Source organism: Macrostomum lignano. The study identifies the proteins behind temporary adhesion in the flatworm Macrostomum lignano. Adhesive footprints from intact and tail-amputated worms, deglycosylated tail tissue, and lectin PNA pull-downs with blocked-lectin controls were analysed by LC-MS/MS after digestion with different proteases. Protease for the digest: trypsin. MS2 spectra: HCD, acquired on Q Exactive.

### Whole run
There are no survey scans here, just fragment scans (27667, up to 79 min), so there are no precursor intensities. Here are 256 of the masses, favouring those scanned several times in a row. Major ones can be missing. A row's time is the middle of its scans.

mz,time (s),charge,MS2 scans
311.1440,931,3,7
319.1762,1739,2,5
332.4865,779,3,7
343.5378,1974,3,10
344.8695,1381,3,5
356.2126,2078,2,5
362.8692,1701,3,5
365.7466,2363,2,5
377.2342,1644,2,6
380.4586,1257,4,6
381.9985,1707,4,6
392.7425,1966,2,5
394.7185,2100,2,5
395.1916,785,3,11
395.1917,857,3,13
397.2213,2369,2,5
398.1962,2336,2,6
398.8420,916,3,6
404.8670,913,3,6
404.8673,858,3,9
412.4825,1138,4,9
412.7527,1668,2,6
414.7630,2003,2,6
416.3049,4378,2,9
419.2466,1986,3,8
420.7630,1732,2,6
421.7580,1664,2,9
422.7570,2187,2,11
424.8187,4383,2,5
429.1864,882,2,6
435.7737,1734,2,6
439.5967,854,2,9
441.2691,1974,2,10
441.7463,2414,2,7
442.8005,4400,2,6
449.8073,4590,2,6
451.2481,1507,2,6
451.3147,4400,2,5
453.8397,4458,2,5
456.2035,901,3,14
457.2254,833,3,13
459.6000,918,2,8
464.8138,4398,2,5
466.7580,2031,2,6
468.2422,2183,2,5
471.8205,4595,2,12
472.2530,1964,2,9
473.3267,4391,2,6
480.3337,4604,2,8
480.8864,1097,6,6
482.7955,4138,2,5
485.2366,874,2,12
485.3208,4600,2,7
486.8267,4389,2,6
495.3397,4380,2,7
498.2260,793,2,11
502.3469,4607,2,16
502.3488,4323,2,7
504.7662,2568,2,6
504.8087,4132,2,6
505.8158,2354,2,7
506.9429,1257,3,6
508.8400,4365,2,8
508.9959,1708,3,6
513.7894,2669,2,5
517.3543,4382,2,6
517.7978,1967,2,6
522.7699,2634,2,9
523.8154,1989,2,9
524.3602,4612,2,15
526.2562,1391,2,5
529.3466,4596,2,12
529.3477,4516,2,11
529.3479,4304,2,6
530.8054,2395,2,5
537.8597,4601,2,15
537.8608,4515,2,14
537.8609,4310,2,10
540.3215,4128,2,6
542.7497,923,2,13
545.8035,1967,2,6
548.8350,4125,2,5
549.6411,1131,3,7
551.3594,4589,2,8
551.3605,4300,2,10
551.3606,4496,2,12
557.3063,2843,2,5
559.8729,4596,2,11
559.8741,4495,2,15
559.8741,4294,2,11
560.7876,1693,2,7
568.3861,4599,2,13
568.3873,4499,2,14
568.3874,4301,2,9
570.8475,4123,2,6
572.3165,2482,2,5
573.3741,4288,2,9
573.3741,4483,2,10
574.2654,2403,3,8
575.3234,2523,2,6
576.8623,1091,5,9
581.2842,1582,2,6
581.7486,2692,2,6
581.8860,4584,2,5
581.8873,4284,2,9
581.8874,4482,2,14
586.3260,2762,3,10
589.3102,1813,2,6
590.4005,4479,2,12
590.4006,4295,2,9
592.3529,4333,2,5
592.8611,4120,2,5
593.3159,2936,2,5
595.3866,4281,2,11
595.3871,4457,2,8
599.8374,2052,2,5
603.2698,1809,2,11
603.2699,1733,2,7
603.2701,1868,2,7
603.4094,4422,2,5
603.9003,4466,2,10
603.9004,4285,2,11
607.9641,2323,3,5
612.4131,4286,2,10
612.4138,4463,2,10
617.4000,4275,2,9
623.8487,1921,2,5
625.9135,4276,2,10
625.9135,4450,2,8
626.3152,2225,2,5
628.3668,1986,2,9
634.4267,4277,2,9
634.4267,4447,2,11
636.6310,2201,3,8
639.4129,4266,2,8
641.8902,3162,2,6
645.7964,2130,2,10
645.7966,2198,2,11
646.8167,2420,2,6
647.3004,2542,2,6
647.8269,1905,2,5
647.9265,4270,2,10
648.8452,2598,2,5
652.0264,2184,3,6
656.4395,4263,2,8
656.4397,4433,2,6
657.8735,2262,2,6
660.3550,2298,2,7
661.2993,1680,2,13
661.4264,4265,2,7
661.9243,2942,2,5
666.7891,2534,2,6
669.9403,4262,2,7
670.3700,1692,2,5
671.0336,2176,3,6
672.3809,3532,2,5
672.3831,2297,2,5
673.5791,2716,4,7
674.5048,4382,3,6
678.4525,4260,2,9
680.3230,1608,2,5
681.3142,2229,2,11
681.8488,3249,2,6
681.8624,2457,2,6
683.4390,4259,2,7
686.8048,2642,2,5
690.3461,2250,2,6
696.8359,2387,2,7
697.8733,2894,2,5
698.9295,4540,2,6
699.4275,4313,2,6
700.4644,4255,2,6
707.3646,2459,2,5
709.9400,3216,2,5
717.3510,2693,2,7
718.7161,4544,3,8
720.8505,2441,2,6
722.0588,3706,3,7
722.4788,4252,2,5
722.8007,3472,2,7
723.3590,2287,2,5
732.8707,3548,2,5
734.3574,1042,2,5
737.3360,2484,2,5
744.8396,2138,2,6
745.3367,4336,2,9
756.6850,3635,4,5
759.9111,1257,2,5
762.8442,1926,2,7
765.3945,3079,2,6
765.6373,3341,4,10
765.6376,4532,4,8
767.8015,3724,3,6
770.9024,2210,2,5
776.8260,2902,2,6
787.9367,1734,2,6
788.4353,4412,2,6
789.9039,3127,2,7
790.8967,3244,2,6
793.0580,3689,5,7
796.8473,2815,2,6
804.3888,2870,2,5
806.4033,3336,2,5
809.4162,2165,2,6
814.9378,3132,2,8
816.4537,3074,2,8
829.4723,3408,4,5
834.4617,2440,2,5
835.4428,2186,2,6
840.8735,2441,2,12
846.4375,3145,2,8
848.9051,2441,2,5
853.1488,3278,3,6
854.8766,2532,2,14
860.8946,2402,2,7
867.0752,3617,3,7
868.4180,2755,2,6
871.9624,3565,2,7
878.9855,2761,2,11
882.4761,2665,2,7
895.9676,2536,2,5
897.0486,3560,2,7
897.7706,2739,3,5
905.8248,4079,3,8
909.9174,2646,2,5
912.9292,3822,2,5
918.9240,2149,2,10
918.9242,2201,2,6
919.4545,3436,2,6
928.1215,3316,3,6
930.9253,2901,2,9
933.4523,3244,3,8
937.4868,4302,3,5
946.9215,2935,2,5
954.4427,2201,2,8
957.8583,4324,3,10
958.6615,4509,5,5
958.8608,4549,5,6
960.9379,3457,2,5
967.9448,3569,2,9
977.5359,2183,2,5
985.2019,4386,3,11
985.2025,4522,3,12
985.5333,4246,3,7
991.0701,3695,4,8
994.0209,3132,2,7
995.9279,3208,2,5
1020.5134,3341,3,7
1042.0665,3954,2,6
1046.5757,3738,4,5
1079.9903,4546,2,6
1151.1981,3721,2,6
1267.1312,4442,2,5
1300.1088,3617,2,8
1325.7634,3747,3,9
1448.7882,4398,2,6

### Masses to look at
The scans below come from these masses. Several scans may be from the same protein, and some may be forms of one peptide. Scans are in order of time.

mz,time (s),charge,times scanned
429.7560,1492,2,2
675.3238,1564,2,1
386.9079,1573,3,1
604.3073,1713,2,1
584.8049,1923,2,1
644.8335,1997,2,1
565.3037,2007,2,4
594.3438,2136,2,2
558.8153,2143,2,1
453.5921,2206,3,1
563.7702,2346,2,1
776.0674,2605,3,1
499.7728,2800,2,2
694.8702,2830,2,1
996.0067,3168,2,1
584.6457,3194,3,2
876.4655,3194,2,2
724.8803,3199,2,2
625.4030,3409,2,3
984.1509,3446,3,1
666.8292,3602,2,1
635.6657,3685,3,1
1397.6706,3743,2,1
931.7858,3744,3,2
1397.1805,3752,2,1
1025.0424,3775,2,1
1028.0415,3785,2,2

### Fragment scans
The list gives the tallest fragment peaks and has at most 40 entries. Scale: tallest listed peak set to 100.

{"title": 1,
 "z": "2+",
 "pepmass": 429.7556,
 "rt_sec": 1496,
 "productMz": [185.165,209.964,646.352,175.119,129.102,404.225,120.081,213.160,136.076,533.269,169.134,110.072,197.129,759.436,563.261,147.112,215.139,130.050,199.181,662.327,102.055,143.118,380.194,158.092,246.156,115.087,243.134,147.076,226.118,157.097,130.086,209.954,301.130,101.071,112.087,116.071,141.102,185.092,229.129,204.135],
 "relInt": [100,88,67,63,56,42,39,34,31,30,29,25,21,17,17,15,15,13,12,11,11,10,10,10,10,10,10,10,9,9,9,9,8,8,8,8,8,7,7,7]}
Fragment annotation:
- 175.12: y1 +R
- 246.16: y2 +A
- 404.23: y4 +SA
- 533.27: y5 +E
- 646.35: y6 +L
- 759.44: y7 +L
- 213.16: b2 +VL
- 158.09: y1-NH3
- 229.13: y2-NH3
- 185.17: a2
- 215.14: int. LE-CO
- 243.13: int. LE
- 102.06: imm E
- 112.09: imm R-NH3
Best hit: VLLESAAR
Certainty: 0.99
Other candidates: none

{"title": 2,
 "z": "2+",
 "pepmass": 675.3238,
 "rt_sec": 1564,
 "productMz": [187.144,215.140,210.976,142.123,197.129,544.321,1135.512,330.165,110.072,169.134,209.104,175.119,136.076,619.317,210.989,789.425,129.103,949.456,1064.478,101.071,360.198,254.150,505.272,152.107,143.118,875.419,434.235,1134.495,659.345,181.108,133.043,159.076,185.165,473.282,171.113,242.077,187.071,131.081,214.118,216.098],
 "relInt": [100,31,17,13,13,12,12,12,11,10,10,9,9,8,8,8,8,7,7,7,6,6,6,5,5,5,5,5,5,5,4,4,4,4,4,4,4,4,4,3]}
Fragment annotation:
- 175.12: y1 +R
- 434.24: y4 +STA
- 505.27: y5 +A
- 619.32: y6 +N
- 789.43: y8 +GL
- 949.46: y9 +C[Carbamidomethyl]
- 1064.48: y10 +D
- 1135.51: y11 +A
- 215.14: b2 +TL
- 197.13: b2-H2O
- 187.14: a2
- 131.08: int. AS-CO
- 143.12: int. GL-CO
- 159.08: int. AS
- 171.11: int. GL
- 187.07: int. AD
- 133.04: imm C(cam)
Best hit: TLADC[Carbamidomethyl]GLNASTAR
Certainty: 0.90
Other candidates: none

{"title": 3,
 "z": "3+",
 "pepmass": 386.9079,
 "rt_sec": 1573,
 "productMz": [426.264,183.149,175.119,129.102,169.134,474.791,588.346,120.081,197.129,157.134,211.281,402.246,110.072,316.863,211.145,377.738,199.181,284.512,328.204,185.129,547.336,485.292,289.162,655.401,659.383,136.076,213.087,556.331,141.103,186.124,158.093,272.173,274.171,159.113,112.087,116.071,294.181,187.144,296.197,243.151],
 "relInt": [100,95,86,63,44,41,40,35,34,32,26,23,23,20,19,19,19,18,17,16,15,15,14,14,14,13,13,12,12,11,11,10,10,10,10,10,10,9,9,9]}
Fragment annotation:
- 175.12: y1 +R
- 485.29: y4 +PGR
- 243.15: y4++
- 556.33: y5 +A
- 655.40: y6 +V
- 328.20: y6++
- 377.74: y7++ +V
- 426.26: y8++ +P
- 284.51: y8+++
- 474.79: y9++ +P
- 316.86: y9+++
- 211.15: b2 +PL
- 158.09: y1-NH3
- 183.15: a2
- 169.13: int. PV-CO
- 197.13: int. PV
- 294.18: int. PPV
- 296.20: int. PVV
- 112.09: imm R-NH3
Best hit: PLPPVVAPGRR
Certainty: 0.90
Other candidates: none

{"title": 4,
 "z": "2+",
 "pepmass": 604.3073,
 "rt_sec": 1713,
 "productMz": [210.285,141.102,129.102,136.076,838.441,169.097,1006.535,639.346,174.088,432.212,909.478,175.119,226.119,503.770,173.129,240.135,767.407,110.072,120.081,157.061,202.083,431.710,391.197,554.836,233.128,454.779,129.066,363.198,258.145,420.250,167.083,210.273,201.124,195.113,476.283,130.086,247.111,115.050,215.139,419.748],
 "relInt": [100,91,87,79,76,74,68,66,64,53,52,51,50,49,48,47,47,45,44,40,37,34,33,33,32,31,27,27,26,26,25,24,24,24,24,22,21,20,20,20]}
Fragment annotation:
- 175.12: y1 +R
- 363.20: y3 +TS
- 476.28: y4 +L
- 639.35: y5 +Y
- 767.41: y6 +Q
- 838.44: y7 +A
- 909.48: y8 +A
- 1006.54: y9 +P
- 503.77: y9++
- 202.08: b2 +NS
- 174.09: a2
- 240.14: int. PAA
- 136.08: imm Y
Best hit: NSPAAQYLTSR
Certainty: 0.99
Other candidates: none

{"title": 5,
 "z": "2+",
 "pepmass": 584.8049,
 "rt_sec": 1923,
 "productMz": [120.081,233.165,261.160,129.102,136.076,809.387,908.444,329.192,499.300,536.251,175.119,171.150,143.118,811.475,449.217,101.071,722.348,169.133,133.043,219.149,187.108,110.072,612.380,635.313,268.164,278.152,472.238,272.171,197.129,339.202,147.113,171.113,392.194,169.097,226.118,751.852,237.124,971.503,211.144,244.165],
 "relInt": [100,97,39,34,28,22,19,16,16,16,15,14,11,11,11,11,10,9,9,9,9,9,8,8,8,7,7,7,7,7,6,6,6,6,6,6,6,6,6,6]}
Fragment annotation:
- 147.11: y1 +K
- 278.15: y2 +M
- 392.19: y3 +N
- 449.22: y4 +G
- 536.25: y5 +S
- 635.31: y6 +V
- 722.35: y7 +S
- 809.39: y8 +S
- 908.44: y9 +V
- 261.16: b2 +LF
- 129.10: y1-H2O
- 233.17: a2
- 169.10: int. VS-H2O
- 187.11: int. VS
- 120.08: imm F
Best hit: LFVSSVSGNMK
Certainty: 0.99
Other candidates: none

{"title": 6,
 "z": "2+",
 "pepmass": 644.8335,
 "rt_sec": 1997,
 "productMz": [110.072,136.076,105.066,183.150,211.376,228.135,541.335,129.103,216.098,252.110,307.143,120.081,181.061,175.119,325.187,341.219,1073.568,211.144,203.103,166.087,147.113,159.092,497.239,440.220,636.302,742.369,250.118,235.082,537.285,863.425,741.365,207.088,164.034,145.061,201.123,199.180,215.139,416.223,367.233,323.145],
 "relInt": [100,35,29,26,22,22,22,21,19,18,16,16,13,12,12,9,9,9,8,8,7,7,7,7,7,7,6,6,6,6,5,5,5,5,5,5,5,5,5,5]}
Fragment annotation:
- 147.11: y1 +K
- 307.14: y2 +C[Carbamidomethyl]
- 636.30: y5 +DTI
- 863.43: y7 +NI
- 1073.57: y9 +PL
- 537.29: y9++
- 216.10: b2 +SQ
- 129.10: y1-H2O
Best hit: SQPLNIDTIC[Carbamidomethyl]K
Certainty: 0.90
Other candidates: none

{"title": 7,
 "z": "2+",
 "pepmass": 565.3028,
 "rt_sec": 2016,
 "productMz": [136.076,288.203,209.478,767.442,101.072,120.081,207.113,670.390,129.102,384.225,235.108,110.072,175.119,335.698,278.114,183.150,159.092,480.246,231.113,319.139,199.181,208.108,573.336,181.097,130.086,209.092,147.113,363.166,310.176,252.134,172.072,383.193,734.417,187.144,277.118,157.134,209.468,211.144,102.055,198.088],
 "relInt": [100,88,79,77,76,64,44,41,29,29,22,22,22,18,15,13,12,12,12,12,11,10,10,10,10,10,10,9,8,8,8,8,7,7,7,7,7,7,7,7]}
Fragment annotation:
- 175.12: y1 +R
- 288.20: y2 +L
- 573.34: y5 +LGD
- 670.39: y6 +P
- 335.70: y6++
- 767.44: y7 +P
- 384.23: y7++
- 235.11: b2 +YA
- 363.17: b3 +Q
- 207.11: a2
- 183.15: int. PL-CO
- 211.14: int. PL
- 383.19: int. PLGD
- 480.25: int. PPLGD
- 101.07: imm Q
- 136.08: imm Y
Best hit: YAQPPLGDLR
Certainty: 0.99
Other candidates: none

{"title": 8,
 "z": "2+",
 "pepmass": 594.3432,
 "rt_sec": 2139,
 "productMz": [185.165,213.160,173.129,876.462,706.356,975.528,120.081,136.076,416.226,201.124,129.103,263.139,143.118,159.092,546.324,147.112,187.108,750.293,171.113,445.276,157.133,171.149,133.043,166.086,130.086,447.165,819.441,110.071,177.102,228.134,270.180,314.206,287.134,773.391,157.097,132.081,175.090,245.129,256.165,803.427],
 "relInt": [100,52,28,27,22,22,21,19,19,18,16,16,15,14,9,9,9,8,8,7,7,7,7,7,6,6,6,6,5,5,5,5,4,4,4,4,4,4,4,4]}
Fragment annotation: none
Best hit: unassigned

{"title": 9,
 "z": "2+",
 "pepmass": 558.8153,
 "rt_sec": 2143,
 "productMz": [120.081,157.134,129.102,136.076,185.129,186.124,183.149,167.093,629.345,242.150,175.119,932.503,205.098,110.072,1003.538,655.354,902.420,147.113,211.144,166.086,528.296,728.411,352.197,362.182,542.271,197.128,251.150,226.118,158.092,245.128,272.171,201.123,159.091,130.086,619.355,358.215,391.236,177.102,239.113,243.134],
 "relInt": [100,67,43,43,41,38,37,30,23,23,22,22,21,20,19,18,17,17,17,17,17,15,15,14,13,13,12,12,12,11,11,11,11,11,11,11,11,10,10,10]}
Fragment annotation:
- 147.11: y1 +K
- 391.24: y3 +LM
- 528.30: y4 +H
- 629.35: y5 +T
- 728.41: y6 +V
- 932.50: y8 +GF
- 1003.54: y9 +A
- 185.13: b2 +IA
- 242.15: b3 +G
- 129.10: y1-H2O
- 130.09: y1-NH3
- 157.13: a2
- 177.10: int. GF-CO
- 201.12: int. VT
- 205.10: int. GF
- 239.11: int. TH
- 251.15: int. HL
- 352.20: int. THL
- 110.07: imm H
- 120.08: imm F
Best hit: IAGFVTHLMK
Certainty: 0.99
Other candidates: none

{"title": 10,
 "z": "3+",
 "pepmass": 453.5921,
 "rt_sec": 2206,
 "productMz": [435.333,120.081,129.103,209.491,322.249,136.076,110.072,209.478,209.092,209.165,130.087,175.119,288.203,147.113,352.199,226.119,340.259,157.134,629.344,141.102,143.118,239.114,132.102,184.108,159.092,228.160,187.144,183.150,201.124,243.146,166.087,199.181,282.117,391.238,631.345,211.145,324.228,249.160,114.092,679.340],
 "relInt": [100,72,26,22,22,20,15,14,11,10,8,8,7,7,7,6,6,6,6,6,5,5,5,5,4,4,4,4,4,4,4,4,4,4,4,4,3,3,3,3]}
Compared with scan 9, this peptide measures about 242.14 Da heavier. Recurring here: scan 9's y1, y3 and y5.
Fragment annotation:
- 147.11: y1 +K
- 391.24: y3 +LM
- 629.34: y5 +TH
- 243.15: b2 +NK
- 129.10: y1-H2O
- 130.09: y1-NH3
- 226.12: b2-NH3
- 352.20: int. THL
- 110.07: imm H
- 120.08: imm F
Best hit: NKIAGFVTHLMK
Certainty: 0.90
Other candidates: none

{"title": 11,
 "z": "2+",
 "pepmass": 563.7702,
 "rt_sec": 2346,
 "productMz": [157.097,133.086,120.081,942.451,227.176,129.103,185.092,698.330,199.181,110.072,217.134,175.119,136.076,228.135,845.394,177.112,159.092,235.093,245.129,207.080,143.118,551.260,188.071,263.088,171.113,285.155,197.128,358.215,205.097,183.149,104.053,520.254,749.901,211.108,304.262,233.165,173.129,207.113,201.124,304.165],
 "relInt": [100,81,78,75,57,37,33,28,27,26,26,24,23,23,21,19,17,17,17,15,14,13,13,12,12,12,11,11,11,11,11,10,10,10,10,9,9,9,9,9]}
Fragment annotation:
- 175.12: y1 +R
- 551.26: y5
- 698.33: y6 +F
- 845.39: y7 +F
- 942.45: y8 +P
- 520.25: y9++ +P
- 185.09: b2 +SP
- 157.10: a2
- 217.13: int. PF-CO
- 245.13: int. PF
- 104.05: imm M
- 120.08: imm F
Best hit: SPPFFSGMTR
Certainty: 0.99
Other candidates: none

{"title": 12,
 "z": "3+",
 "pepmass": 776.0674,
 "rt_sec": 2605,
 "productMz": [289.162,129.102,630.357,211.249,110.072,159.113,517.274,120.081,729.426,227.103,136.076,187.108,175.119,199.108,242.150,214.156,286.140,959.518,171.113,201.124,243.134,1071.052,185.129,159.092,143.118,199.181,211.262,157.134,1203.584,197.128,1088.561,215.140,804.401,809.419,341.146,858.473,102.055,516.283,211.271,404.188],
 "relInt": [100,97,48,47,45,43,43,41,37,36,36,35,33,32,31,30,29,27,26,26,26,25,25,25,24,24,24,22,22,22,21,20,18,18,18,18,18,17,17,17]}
Fragment annotation:
- 175.12: y1 +R
- 289.16: y2 +N
- 404.19: y3 +D
- 517.27: y4 +L
- 630.36: y5 +L
- 729.43: y6 +V
- 858.47: y7 +E
- 959.52: y8 +T
- 1088.56: y9 +E
- 1203.58: y10 +D
- 187.11: b2 +VS
- 159.11: a2
- 341.15: int. PEN
- 102.06: imm E
Best hit: VSPENQQLVKDETEVLLDNR
Certainty: 0.99
Other candidates: none

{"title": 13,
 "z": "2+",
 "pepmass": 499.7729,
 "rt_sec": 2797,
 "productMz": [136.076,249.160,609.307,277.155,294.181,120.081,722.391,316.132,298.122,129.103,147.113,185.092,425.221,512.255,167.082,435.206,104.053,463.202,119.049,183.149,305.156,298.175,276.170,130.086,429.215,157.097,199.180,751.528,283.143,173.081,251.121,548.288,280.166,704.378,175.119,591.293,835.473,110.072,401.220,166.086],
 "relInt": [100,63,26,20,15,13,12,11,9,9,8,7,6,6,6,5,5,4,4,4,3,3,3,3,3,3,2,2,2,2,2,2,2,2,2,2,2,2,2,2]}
Fragment annotation:
- 147.11: y1 +K
- 294.18: y2 +F
- 425.22: y3 +M
- 512.26: y4 +S
- 609.31: y5 +P
- 305.16: y5++
- 722.39: y6 +L
- 835.47: y7 +L
- 277.16: b2 +YL
- 129.10: y1-H2O
- 130.09: y1-NH3
- 276.17: y2-H2O
- 591.29: y5-H2O
- 704.38: y6-H2O
- 249.16: a2
- 157.10: int. PS-CO
- 167.08: int. PS-H2O
- 185.09: int. PS
- 280.17: int. LPS-H2O
- 298.12: int. PSM-H2O
- 298.18: int. LPS
- 316.13: int. PSM
- 429.22: int. LPSM
- 463.20: int. PSMF
- 104.05: imm M
- 120.08: imm F
- 136.08: imm Y
Best hit: YLLPSMFK
Certainty: 0.99
Other candidates: none

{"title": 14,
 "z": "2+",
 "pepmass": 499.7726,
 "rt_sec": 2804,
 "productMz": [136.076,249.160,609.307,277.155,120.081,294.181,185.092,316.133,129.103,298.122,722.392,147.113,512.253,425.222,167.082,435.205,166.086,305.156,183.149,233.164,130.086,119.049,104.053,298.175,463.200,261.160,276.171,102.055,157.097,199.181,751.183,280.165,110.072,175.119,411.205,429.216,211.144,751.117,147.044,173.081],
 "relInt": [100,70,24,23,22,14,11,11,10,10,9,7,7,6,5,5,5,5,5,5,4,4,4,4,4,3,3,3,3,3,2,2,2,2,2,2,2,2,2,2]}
Same precursor as scan 13 and at about the same time. Recurring here: that scan's b2, y1, y2, y3, y4, y5, y5++ and y6.
Fragment annotation:
- 147.11: y1 +K
- 294.18: y2 +F
- 425.22: y3 +M
- 512.25: y4 +S
- 609.31: y5 +P
- 305.16: y5++
- 722.39: y6 +L
- 277.16: b2 +YL
- 129.10: y1-H2O
- 130.09: y1-NH3
- 276.17: y2-H2O
- 249.16: a2
- 157.10: int. PS-CO
- 167.08: int. PS-H2O
- 183.15: int. LP-CO
- 185.09: int. PS
- 211.14: int. LP
- 280.17: int. LPS-H2O
- 298.12: int. PSM-H2O
- 298.18: int. LPS
- 316.13: int. PSM
- 429.22: int. LPSM
- 463.20: int. PSMF
- 104.05: imm M
- 120.08: imm F
- 136.08: imm Y
Best hit: YLLPSMFK
Certainty: 0.99
Other candidates: none

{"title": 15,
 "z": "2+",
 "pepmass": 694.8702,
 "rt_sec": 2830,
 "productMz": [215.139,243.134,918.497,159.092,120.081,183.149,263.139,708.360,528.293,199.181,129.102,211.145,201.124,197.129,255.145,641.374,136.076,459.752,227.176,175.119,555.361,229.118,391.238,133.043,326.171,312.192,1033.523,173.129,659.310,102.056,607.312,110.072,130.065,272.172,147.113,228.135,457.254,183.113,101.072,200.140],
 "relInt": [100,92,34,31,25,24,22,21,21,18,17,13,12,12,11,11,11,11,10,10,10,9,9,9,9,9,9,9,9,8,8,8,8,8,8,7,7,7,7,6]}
Fragment annotation:
- 147.11: y1 +K
- 391.24: y3 +ML
- 607.31: y5 +SE
- 708.36: y6 +T
- 918.50: y8 +PI
- 459.75: y8++
- 1033.52: y9 +D
- 243.13: b2 +LE
- 129.10: y1-H2O
- 215.14: a2
- 183.15: int. PI-CO
- 201.12: int. ID-CO
- 211.15: int. PI
- 229.12: int. ID
- 312.19: int. PIT
- 326.17: int. IDP
- 659.31: int. PITSEM
- 102.06: imm E
Best hit: LEIDPITSEMLK
Certainty: 0.99
Other candidates: none

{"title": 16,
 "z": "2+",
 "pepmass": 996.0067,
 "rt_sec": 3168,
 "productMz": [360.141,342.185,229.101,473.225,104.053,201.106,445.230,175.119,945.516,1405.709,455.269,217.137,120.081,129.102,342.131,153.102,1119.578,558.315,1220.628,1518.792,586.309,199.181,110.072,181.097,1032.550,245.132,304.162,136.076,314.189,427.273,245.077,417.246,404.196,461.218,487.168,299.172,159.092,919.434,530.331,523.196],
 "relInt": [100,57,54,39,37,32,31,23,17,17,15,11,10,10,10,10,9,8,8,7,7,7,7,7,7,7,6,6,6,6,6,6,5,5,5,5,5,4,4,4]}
Fragment annotation:
- 175.12: y1 +R
- 304.16: y2 +E
- 417.25: y3 +L
- 530.33: y4 +L
- 945.52: y8
- 1032.55: y9 +S
- 1119.58: y10 +S
- 1220.63: y11 +T
- 1405.71: y13 +GQ
- 1518.79: y14 +I
- 229.10: b2 +MP
- 360.14: b3 +M
- 473.23: b4 +I
- 586.31: b5 +I
- 342.13: b3-H2O
- 201.11: a2
- 445.23: a4
- 558.32: a5
- 217.14: int. MI-CO
- 245.13: int. MI
- 299.17: int. IGQ
- 342.19: int. PMI
- 455.27: int. PMII
- 104.05: imm M
- 120.08: imm F
Best hit: MPMIIGQTSSPGNFLLER
Certainty: 0.99
Other candidates: none

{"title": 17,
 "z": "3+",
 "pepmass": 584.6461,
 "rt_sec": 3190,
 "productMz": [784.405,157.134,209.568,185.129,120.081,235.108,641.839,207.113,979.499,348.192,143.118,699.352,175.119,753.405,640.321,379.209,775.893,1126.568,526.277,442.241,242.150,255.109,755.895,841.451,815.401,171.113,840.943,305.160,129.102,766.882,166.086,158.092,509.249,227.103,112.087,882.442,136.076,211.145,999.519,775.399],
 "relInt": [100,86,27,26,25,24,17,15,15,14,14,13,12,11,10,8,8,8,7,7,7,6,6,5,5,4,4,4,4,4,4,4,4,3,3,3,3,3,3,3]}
Fragment annotation:
- 175.12: y1 +R
- 379.21: y3 +GF
- 526.28: y4 +F
- 640.32: y5 +N
- 753.41: y6 +L
- 882.44: y7 +E
- 979.50: y8 +P
- 1126.57: y9 +F
- 641.84: y10++ +R
- 699.35: y11++ +D
- 755.90: y12++ +I
- 784.41: y13++ +G
- 840.94: y14++ +L
- 185.13: b2 +AL
- 242.15: b3 +G
- 999.52: b9
- 158.09: y1-NH3
- 305.16: y2-NH3
- 509.25: y4-NH3
- 775.40: y13-H2O++
- 775.89: y13-NH3++
- 157.13: a2
- 143.12: int. LG-CO
- 171.11: int. LG
- 227.10: int. PE
- 442.24: int. GIDR
- 112.09: imm R-NH3
- 120.08: imm F
- 841.45: y14++ 13C
Best hit: ALGIDRFPELNFGFR
Certainty: 0.99
Other candidates: none

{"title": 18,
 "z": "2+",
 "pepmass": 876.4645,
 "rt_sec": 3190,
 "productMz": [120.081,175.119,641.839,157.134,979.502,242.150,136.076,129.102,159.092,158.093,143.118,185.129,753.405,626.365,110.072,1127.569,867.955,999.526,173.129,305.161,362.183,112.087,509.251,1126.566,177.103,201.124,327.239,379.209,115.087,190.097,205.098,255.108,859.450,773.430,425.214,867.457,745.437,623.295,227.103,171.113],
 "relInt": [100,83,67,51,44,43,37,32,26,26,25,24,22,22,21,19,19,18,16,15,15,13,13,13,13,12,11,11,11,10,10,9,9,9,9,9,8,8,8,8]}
The same neutral mass as scan 17, in a different charge state and at about the same time. The peaks in common include scan 17's b3, b9, y1, y3, y6, y8, y9 and y10++.
Fragment annotation:
- 175.12: y1 +R
- 379.21: y3 +GF
- 753.41: y6 +LNF
- 979.50: y8 +PE
- 1126.57: y9 +F
- 641.84: y10++ +R
- 185.13: b2 +AL
- 242.15: b3 +G
- 626.37: b6 +IDR
- 773.43: b7 +F
- 999.53: b9 +PE
- 158.09: y1-NH3
- 305.16: y2-NH3
- 362.18: y3-NH3
- 509.25: y4-NH3
- 623.30: y5-NH3
- 157.13: a2
- 745.44: a7
- 867.46: precursor-H2O++
- 867.96: precursor-NH3++
- 143.12: int. LG-CO
- 171.11: int. LG
- 177.10: int. FG-CO
- 205.10: int. FG
- 227.10: int. PE
- 112.09: imm R-NH3
- 120.08: imm F
Best hit: ALGIDRFPELNFGFR
Certainty: 0.99
Other candidates: none

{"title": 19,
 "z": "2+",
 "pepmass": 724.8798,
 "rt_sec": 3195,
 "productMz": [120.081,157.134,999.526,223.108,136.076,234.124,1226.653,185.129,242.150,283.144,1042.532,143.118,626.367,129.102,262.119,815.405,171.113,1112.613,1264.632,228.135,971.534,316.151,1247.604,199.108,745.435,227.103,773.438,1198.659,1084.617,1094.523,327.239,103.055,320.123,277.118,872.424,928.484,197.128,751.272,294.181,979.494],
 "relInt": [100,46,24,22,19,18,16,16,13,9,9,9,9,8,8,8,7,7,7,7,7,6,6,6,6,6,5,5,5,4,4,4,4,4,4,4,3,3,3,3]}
Against scan 18, this peptide measures about 303.17 Da lighter. The peaks in common include scan 18's b2, b3, b6, b7 and b9.
Fragment annotation:
- 223.11: y2 +FG
- 979.49: y8
- 1094.52: y9 +D
- 1264.63: y11 +GI
- 185.13: b2 +AL
- 242.15: b3 +G
- 626.37: b6 +IDR
- 773.44: b7 +F
- 999.53: b9 +PE
- 1112.61: b10 +L
- 1226.65: b11 +N
- 320.12: y3-NH3
- 1247.60: y11-NH3
- 157.13: a2
- 745.44: a7
- 971.53: a9
- 1084.62: a10
- 1198.66: a11
- 143.12: int. LG-CO
- 171.11: int. LG
- 199.11: int. PE-CO
- 227.10: int. PE
- 228.14: int. LN
- 234.12: int. NF-CO
- 262.12: int. NF
- 120.08: imm F
Best hit: ALGIDRFPELNFG
Certainty: 0.99
Other candidates: none

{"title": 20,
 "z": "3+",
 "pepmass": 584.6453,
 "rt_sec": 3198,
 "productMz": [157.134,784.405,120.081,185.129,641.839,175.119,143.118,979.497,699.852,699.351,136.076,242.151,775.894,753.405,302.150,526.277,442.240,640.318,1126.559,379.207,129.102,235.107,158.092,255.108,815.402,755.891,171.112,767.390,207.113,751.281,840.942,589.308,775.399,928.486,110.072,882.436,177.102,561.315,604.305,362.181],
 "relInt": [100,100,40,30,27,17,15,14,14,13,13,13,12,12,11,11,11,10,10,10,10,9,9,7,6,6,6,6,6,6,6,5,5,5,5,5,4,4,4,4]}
The same neutral mass as scan 18, in a different charge state and at about the same time. Shared peaks include scan 18's b2, b3, y1, y3, y6, y8, y9 and y10++.
Fragment annotation:
- 175.12: y1 +R
- 379.21: y3 +GF
- 526.28: y4 +F
- 640.32: y5 +N
- 753.41: y6 +L
- 882.44: y7 +E
- 979.50: y8 +P
- 1126.56: y9 +F
- 641.84: y10++ +R
- 699.35: y11++ +D
- 755.89: y12++ +I
- 784.41: y13++ +G
- 840.94: y14++ +L
- 185.13: b2 +AL
- 242.15: b3 +G
- 158.09: y1-NH3
- 362.18: y3-NH3
- 775.40: y13-H2O++
- 775.89: y13-NH3++
- 157.13: a2
- 143.12: int. LG-CO
- 171.11: int. LG
- 442.24: int. GIDR
- 120.08: imm F
- 699.85: y11++ 13C
Best hit: ALGIDRFPELNFGFR
Certainty: 0.99
Other candidates: none

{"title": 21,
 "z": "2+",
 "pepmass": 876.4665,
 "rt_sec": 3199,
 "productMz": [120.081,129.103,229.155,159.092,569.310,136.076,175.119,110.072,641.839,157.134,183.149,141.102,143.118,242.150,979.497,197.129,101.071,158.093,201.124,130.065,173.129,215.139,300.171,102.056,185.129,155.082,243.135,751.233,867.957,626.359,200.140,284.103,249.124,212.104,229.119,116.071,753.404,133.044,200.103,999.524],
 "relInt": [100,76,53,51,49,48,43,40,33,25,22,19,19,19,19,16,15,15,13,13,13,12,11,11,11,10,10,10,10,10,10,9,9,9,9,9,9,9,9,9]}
Same neutral mass as scan 17, in a different charge state and at about the same time. The peaks in common include that scan's b2, b3, b9, y1, y6, y8 and y10++.
Fragment annotation:
- 175.12: y1 +R
- 753.40: y6
- 979.50: y8 +PE
- 641.84: y10++ +RF
- 185.13: b2 +AL
- 242.15: b3 +G
- 626.36: b6 +IDR
- 999.52: b9 +FPE
- 158.09: y1-NH3
- 157.13: a2
- 867.96: precursor-NH3++
- 102.06: imm E
- 120.08: imm F
Best hit: ALGIDRFPELNFGFR
Certainty: 0.99
Other candidates: none

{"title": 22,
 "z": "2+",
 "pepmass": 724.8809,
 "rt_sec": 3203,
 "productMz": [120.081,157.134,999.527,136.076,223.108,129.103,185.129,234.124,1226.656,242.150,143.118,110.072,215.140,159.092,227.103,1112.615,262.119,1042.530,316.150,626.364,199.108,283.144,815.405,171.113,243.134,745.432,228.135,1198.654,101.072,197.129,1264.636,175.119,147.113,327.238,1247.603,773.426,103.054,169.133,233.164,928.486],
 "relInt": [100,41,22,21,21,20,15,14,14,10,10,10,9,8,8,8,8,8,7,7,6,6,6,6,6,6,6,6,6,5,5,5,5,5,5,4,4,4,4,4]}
The same precursor as scan 19 and at about the same time. Recurring here: that scan's b3, b6, b7, b9, b10, b11, y2 and y11.
Fragment annotation:
- 223.11: y2 +FG
- 1264.64: y11
- 185.13: b2 +AL
- 242.15: b3 +G
- 626.36: b6 +IDR
- 773.43: b7 +F
- 999.53: b9 +PE
- 1112.62: b10 +L
- 1226.66: b11 +N
- 1247.60: y11-NH3
- 157.13: a2
- 745.43: a7
- 1198.65: a11
- 143.12: int. LG-CO
- 171.11: int. LG
- 199.11: int. PE-CO
- 215.14: int. EL-CO
- 227.10: int. PE
- 228.14: int. LN
- 234.12: int. NF-CO
- 243.13: int. EL
- 262.12: int. NF
- 120.08: imm F
Best hit: ALGIDRFPELNFG
Certainty: 0.99
Other candidates: none

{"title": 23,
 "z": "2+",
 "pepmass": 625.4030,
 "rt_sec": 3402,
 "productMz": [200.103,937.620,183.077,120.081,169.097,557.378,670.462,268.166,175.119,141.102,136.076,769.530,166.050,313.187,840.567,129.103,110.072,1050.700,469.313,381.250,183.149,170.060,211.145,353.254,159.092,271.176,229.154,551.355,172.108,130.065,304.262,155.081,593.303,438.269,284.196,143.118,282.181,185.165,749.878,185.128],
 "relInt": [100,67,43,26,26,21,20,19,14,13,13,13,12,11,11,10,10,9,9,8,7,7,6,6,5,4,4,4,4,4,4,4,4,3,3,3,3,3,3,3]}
Fragment annotation:
- 175.12: y1 +R
- 557.38: y5
- 670.46: y6 +L
- 769.53: y7 +V
- 840.57: y8 +A
- 937.62: y9 +P
- 469.31: y9++
- 1050.70: y10 +L
- 200.10: b2 +AQ
- 313.19: b3 +L
- 271.18: y2-NH3
- 183.08: b2-NH3
- 172.11: a2
- 141.10: int. PA-CO
- 169.10: int. PA
- 183.15: int. LP-CO
- 211.15: int. LP
- 268.17: int. PAV
- 282.18: int. LPA
- 284.20: int. AVL
- 381.25: int. LPAV
- 438.27: int. PAVLG
- 551.36: int. PAVLGL
Best hit: AQLPAVLGLVIR
Certainty: 0.99
Other candidates: none

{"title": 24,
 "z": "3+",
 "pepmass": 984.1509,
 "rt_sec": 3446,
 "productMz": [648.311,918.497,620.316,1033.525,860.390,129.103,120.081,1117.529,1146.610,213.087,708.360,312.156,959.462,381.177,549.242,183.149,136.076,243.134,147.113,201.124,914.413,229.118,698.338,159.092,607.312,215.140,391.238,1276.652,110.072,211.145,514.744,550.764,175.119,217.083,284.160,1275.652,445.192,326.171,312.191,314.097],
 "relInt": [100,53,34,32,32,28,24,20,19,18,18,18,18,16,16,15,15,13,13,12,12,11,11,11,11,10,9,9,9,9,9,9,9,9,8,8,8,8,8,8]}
Fragment annotation:
- 147.11: y1 +K
- 391.24: y3 +ML
- 607.31: y5 +SE
- 708.36: y6 +T
- 918.50: y8 +PI
- 1033.53: y9 +D
- 1146.61: y10 +I
- 1275.65: y11 +E
- 549.24: b4
- 648.31: b5 +V
- 860.39: b7 +PD
- 959.46: b8 +V
- 1117.53: b10 +SA
- 129.10: y1-H2O
- 514.74: b9-H2O++
- 620.32: a5
- 183.15: int. PI-CO
- 201.12: int. LD-CO
- 211.15: int. PI
- 213.09: int. PD
- 215.14: int. IT
- 217.08: int. DT
- 229.12: int. LD
- 243.13: int. LE
- 312.16: int. VPD
- 312.19: int. PIT
- 326.17: int. IDP
- 445.19: int. LDTD
- 136.08: imm Y
- 1276.65: y11 13C
Best hit: RDNYVPDVSALDTDLEIDPITSEMLK selected as M+1
Certainty: 0.99
Other candidates: none

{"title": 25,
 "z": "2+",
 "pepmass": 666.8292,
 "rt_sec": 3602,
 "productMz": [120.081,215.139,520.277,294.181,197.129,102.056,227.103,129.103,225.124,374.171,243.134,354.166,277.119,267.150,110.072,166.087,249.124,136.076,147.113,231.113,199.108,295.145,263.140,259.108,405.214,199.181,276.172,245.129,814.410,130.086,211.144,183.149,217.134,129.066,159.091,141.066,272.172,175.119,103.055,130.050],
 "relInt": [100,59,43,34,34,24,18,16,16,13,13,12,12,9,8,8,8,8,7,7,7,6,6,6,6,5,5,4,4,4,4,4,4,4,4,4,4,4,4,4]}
Fragment annotation:
- 147.11: y1 +K
- 294.18: y2 +F
- 520.28: y4 +PE
- 814.41: y6 +FF
- 243.13: b2 +EL
- 129.10: y1-H2O
- 130.09: y1-NH3
- 276.17: y2-H2O
- 405.21: y3-H2O
- 225.12: b2-H2O
- 354.17: b3-H2O
- 102.06: a1
- 215.14: a2
- 199.11: int. PE-CO
- 217.13: int. FP-CO
- 227.10: int. PE
- 245.13: int. FP
- 249.12: int. EF-CO
- 259.11: int. EF-H2O
- 267.15: int. FF-CO
- 277.12: int. EF
- 295.15: int. FF
- 374.17: int. FPE
- 120.08: imm F
Best hit: ELEFFFPEFK
Certainty: 0.99
Other candidates: none

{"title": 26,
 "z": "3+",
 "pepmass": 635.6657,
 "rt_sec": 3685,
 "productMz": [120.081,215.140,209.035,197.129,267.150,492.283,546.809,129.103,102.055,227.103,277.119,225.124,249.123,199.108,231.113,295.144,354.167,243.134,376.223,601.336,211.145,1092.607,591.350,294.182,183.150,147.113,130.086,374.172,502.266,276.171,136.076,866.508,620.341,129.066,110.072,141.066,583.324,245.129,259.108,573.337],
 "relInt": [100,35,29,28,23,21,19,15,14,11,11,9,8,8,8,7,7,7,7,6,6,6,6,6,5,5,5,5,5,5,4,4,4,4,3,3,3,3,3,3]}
Compared with scan 25, the neutral mass is about 572.33 Da heavier. Recurring here: scan 25's b2, y1 and y2. Moved by the same mass: scan 25's y4 to 1092.61 (y9 here).
Fragment annotation:
- 147.11: y1 +K
- 294.18: y2 +F
- 492.28: y4 +PT
- 591.35: y5 +V
- 866.51: y7 +FK
- 1092.61: y9 +PE
- 546.81: y9++
- 620.34: y10++ +F
- 243.13: b2 +EL
- 129.10: y1-H2O
- 130.09: y1-NH3
- 276.17: y2-H2O
- 573.34: y5-H2O
- 225.12: b2-H2O
- 354.17: b3-H2O
- 102.06: a1
- 215.14: a2
- 197.13: int. VP
- 199.11: int. PT
- 227.10: int. PE
- 231.11: int. TF-H2O
- 245.13: int. FP
- 249.12: int. TF
- 259.11: int. EF-H2O
- 267.15: int. FF-CO
- 277.12: int. EF
- 295.14: int. FF
- 374.17: int. FPE
- 502.27: int. PEFK
- 601.34: int. PEFKV
- 120.08: imm F
Best hit: ELEFFFPEFKVPTFK
Certainty: 0.99
Other candidates: none

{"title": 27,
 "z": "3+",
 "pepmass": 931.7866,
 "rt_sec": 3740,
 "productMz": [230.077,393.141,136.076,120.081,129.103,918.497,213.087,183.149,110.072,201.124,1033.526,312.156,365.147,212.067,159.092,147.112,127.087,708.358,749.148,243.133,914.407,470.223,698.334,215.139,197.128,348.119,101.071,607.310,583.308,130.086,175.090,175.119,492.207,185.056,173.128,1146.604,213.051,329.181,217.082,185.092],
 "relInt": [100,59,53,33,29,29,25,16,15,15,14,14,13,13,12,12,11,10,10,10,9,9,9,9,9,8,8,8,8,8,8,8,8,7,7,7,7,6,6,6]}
Relative to scan 15, the neutral mass is about 1404.61 Da heavier. Shared peaks include that scan's y1, y5, y6, y8 and y9.
Fragment annotation:
- 147.11: y1 +K
- 607.31: y5
- 708.36: y6 +T
- 918.50: y8 +PI
- 1033.53: y9 +D
- 1146.60: y10 +I
- 230.08: b2 +DN
- 393.14: b3 +Y
- 492.21: b4 +V
- 129.10: y1-H2O
- 130.09: y1-NH3
- 212.07: b2-H2O
- 213.05: b2-NH3
- 365.15: a3
- 185.09: int. PD-CO
- 197.13: int. VP
- 213.09: int. PD
- 215.14: int. IT
- 217.08: int. DT
- 243.13: int. LE
- 312.16: int. VPD
- 348.12: int. SEM
- 470.22: int. PDVSA
- 583.31: int. PDVSAL
- 136.08: imm Y
Best hit: DNYVPDVSALDTDLEIDPITSEMLK
Certainty: 0.90
Other candidates: none

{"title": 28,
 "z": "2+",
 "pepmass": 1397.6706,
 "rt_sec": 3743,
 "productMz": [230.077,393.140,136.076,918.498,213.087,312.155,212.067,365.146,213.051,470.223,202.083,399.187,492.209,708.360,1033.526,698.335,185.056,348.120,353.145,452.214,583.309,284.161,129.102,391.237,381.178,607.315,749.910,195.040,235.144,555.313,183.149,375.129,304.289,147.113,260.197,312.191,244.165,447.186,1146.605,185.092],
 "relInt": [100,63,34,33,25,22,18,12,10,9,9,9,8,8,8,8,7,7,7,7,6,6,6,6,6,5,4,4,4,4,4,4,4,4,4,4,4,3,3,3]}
Fragment annotation:
- 147.11: y1 +K
- 260.20: y2 +L
- 391.24: y3 +M
- 607.32: y5 +SE
- 708.36: y6 +T
- 918.50: y8 +PI
- 1033.53: y9 +D
- 1146.61: y10 +I
- 230.08: b2 +DN
- 393.14: b3 +Y
- 492.21: b4 +V
- 129.10: y1-H2O
- 212.07: b2-H2O
- 213.05: b2-NH3
- 375.13: b3-H2O
- 202.08: a2
- 365.15: a3
- 185.09: int. PD-CO
- 213.09: int. PD
- 312.16: int. VPD
- 312.19: int. PIT
- 348.12: int. SEM
- 399.19: int. PDVS
- 470.22: int. PDVSA
- 583.31: int. PDVSAL
- 136.08: imm Y
Best hit: DNYVPDVSALDTDLEIDPITSEMLK selected as M+1
Certainty: 0.90
Other candidates: none

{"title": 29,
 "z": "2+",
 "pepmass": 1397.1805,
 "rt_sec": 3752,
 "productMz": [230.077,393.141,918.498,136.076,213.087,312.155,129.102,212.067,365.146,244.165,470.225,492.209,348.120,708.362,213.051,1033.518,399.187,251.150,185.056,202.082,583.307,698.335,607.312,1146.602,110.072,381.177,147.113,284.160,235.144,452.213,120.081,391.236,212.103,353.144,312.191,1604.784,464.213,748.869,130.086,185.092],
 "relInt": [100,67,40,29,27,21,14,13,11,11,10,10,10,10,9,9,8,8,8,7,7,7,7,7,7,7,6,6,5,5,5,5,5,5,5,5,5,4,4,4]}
Same neutral mass as scan 27, in a different charge state and at about the same time. Recurring here: scan 27's b3, b4, y1, y5, y6, y8, y9 and y10.
Fragment annotation:
- 147.11: y1 +K
- 391.24: y3 +ML
- 607.31: y5 +SE
- 708.36: y6 +T
- 918.50: y8 +PI
- 1033.52: y9 +D
- 1146.60: y10 +I
- 230.08: b2 +DN
- 393.14: b3 +Y
- 492.21: b4 +V
- 129.10: y1-H2O
- 130.09: y1-NH3
- 212.07: b2-H2O
- 213.05: b2-NH3
- 202.08: a2
- 365.15: a3
- 464.21: a4
- 185.09: int. PD-CO
- 213.09: int. PD
- 312.16: int. VPD
- 312.19: int. PIT
- 348.12: int. SEM
- 399.19: int. PDVS
- 470.23: int. PDVSA
- 583.31: int. PDVSAL
- 136.08: imm Y
Best hit: DNYVPDVSALDTDLEIDPITSEMLK
Certainty: 0.90
Other candidates: none

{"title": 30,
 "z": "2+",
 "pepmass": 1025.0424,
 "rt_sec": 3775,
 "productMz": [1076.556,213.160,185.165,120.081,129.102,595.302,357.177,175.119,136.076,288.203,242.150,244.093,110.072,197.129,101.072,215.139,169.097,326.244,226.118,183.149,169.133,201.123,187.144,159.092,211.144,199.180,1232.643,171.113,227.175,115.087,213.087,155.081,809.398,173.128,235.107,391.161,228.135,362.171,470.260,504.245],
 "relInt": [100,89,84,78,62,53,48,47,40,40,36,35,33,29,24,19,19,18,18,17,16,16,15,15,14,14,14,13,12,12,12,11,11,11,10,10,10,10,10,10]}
Fragment annotation:
- 175.12: y1 +R
- 595.30: y5
- 809.40: y7 +VD
- 1076.56: y10 +PAV
- 1232.64: y12 +GV
- 213.16: b2 +VL
- 326.24: b3 +L
- 185.17: a2
- 169.10: int. PA
- 169.13: int. VP-CO
- 171.11: int. AV
- 197.13: int. VP
- 199.18: int. LL-CO
- 227.18: int. LL
- 242.15: int. LQ
- 244.09: int. QD
- 357.18: int. LQD
- 362.17: int. VDF
- 391.16: int. QDF
- 470.26: int. LLQD
- 504.25: int. LQDF
- 101.07: imm Q
- 120.08: imm F
Best hit: VLLQDFTGVPAVVDFAAMR
Certainty: 0.90
Other candidates: none

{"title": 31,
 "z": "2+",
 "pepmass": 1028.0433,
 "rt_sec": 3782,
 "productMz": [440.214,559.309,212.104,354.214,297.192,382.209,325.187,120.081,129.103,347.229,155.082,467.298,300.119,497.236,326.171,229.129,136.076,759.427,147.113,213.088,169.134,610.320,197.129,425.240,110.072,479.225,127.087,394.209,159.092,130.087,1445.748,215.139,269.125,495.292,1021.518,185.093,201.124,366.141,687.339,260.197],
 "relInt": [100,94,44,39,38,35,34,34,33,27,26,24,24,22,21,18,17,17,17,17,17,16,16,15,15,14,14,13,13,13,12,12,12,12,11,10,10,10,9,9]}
Fragment annotation:
- 147.11: y1 +K
- 260.20: y2 +L
- 347.23: y3 +S
- 559.31: y5 +PD
- 759.43: y7 +SL
- 1021.52: y9 +FD
- 1445.75: y13
- 325.19: b4
- 382.21: b5 +G
- 495.29: b6 +L
- 610.32: b7 +D
- 129.10: y1-H2O
- 130.09: y1-NH3
- 297.19: a4
- 354.21: a5
- 467.30: a6
- 212.10: int. GPG
- 269.13: int. GPGG
- 300.12: int. PDS
- 326.17: int. LDP
- 425.24: int. LDPV
- 440.21: int. PGGLD
- 687.34: int. PVEVFD
- 120.08: imm F
Best hit: LGPGGLDPVEVFDSLPDSLK
Certainty: 0.90
Other candidates: none

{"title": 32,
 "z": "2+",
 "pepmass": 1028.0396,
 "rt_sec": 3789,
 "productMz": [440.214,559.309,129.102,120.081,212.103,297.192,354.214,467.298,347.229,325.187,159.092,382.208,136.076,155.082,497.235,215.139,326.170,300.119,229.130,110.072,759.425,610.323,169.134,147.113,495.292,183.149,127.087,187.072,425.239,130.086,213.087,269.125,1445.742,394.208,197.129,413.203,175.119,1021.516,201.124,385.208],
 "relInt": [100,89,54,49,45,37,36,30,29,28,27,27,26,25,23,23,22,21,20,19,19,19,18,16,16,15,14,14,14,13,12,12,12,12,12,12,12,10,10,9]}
The same precursor as scan 31 and at about the same time. The peaks in common include that scan's b6, b7, y1, y3, y5, y7, y9 and y13.
Fragment annotation:
- 147.11: y1 +K
- 347.23: y3 +SL
- 559.31: y5 +PD
- 759.43: y7 +SL
- 1021.52: y9 +FD
- 1445.74: y13
- 325.19: b4
- 382.21: b5 +G
- 495.29: b6 +L
- 610.32: b7 +D
- 129.10: y1-H2O
- 130.09: y1-NH3
- 297.19: a4
- 354.21: a5
- 467.30: a6
- 212.10: int. GPG
- 269.13: int. GPGG
- 300.12: int. PDS
- 326.17: int. LDP
- 413.20: int. DSLP
- 425.24: int. LDPV
- 440.21: int. PGGLD
- 120.08: imm F
Best hit: LGPGGLDPVEVFDSLPDSLK
Certainty: 0.90
Other candidates: none

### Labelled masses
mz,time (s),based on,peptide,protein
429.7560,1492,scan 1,VLLESAAR,Cytoplasmic aconitate hydratase (A0A267H861)
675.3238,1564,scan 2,TLADC[Carbamidomethyl]GLNASTAR,Ubiquitin-like domain-containing protein (A0A267H4B7)
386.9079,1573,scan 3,PLPPVVAPGRR,-
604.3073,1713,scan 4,NSPAAQYLTSR,Cytoplasmic aconitate hydratase (A0A267H861)
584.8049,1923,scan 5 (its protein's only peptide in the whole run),LFVSSVSGNMK,Glutaredoxin domain-containing protein (A0A1I8H4K9) (rests on one peptide)
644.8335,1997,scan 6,SQPLNIDTIC[Carbamidomethyl]K,Hsp90 chaperone protein kinase-targeting subunit (A0A267DQN6)
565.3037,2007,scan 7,YAQPPLGDLR,Carboxylesterase type B domain-containing protein (A0A267G2Z9)
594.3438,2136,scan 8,unassigned,-
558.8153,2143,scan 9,IAGFVTHLMK,Uncharacterized protein (A0A267DWG8)
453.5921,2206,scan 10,NKIAGFVTHLMK,Uncharacterized protein (A0A267DWG8)
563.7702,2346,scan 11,SPPFFSGMTR,Cytoplasmic aconitate hydratase (A0A267H861)
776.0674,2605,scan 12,VSPENQQLVKDETEVLLDNR,Ubiquitin-like domain-containing protein (A0A267H4B7)
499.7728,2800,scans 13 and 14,YLLPSMFK,Cytoplasmic aconitate hydratase (A0A267H861)
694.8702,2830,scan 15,LEIDPITSEMLK,Uncharacterized protein (A0A267DWG8)
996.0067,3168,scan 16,MPMIIGQTSSPGNFLLER,Carboxylesterase type B domain-containing protein (A0A267G2Z9)
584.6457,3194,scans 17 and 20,ALGIDRFPELNFGFR,Carboxylesterase type B domain-containing protein (A0A267G2Z9)
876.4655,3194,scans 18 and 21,ALGIDRFPELNFGFR,Carboxylesterase type B domain-containing protein (A0A267G2Z9)
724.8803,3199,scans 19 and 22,ALGIDRFPELNFG,Carboxylesterase type B domain-containing protein (A0A267G2Z9)
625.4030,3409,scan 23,AQLPAVLGLVIR,Ubiquitin-like domain-containing protein (A0A267H4B7)
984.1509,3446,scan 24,RDNYVPDVSALDTDLEIDPITSEMLK selected as M+1,Uncharacterized protein (A0A267DWG8)
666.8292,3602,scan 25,ELEFFFPEFK,Thioredoxin domain-containing protein (A0A267G270)
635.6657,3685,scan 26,ELEFFFPEFKVPTFK,Thioredoxin domain-containing protein (A0A267G270)
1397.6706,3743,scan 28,DNYVPDVSALDTDLEIDPITSEMLK selected as M+1,Uncharacterized protein (A0A267DWG8)
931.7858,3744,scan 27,DNYVPDVSALDTDLEIDPITSEMLK,Uncharacterized protein (A0A267DWG8)
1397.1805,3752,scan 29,DNYVPDVSALDTDLEIDPITSEMLK,Uncharacterized protein (A0A267DWG8)
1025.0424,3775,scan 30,VLLQDFTGVPAVVDFAAMR,Cytoplasmic aconitate hydratase (A0A267H861)
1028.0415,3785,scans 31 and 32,LGPGGLDPVEVFDSLPDSLK,Hsp90 chaperone protein kinase-targeting subunit (A0A267DQN6)

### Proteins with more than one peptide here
- Scans 1, 4, 11, 13, 14 and 30: 5 peptides of Cytoplasmic aconitate hydratase (BOX15_Mlig011853g1, A0A267H861). These scans cover residues 35-42, 77-95, 597-604, 639-648 and 683-693 of its 884 residues.
- Scans 2, 12 and 23: 3 peptides of Ubiquitin-like domain-containing protein (BOX15_Mlig009225g1, A0A267H4B7). These scans cover residues 37-81 of its 123 residues.
- Scans 6, 31 and 32: 2 peptides of Hsp90 chaperone protein kinase-targeting subunit (BOX15_Mlig012752g2, A0A267DQN6). These scans cover residues 105-115 and 282-301 of its 385 residues.
- Scans 7, 16, 17, 18, 19, 20, 21 and 22: 4 peptides of Carboxylesterase type B domain-containing protein (BOX15_Mlig018316g3, A0A267G2Z9). These scans cover residues 2904-2913, 3177-3194 and 3375-3389 of its 3577 residues.
- Scans 9, 10, 15, 24, 27, 28 and 29: 5 peptides of Uncharacterized protein (BOX15_Mlig012633g1, A0A267DWG8). These scans cover residues 48-59 and 81-106 of its 120 residues.
- Scans 25 and 26: 2 peptides of Thioredoxin domain-containing protein (BOX15_Mlig025025g1, A0A267G270). These scans cover residues 289-303 of its 853 residues.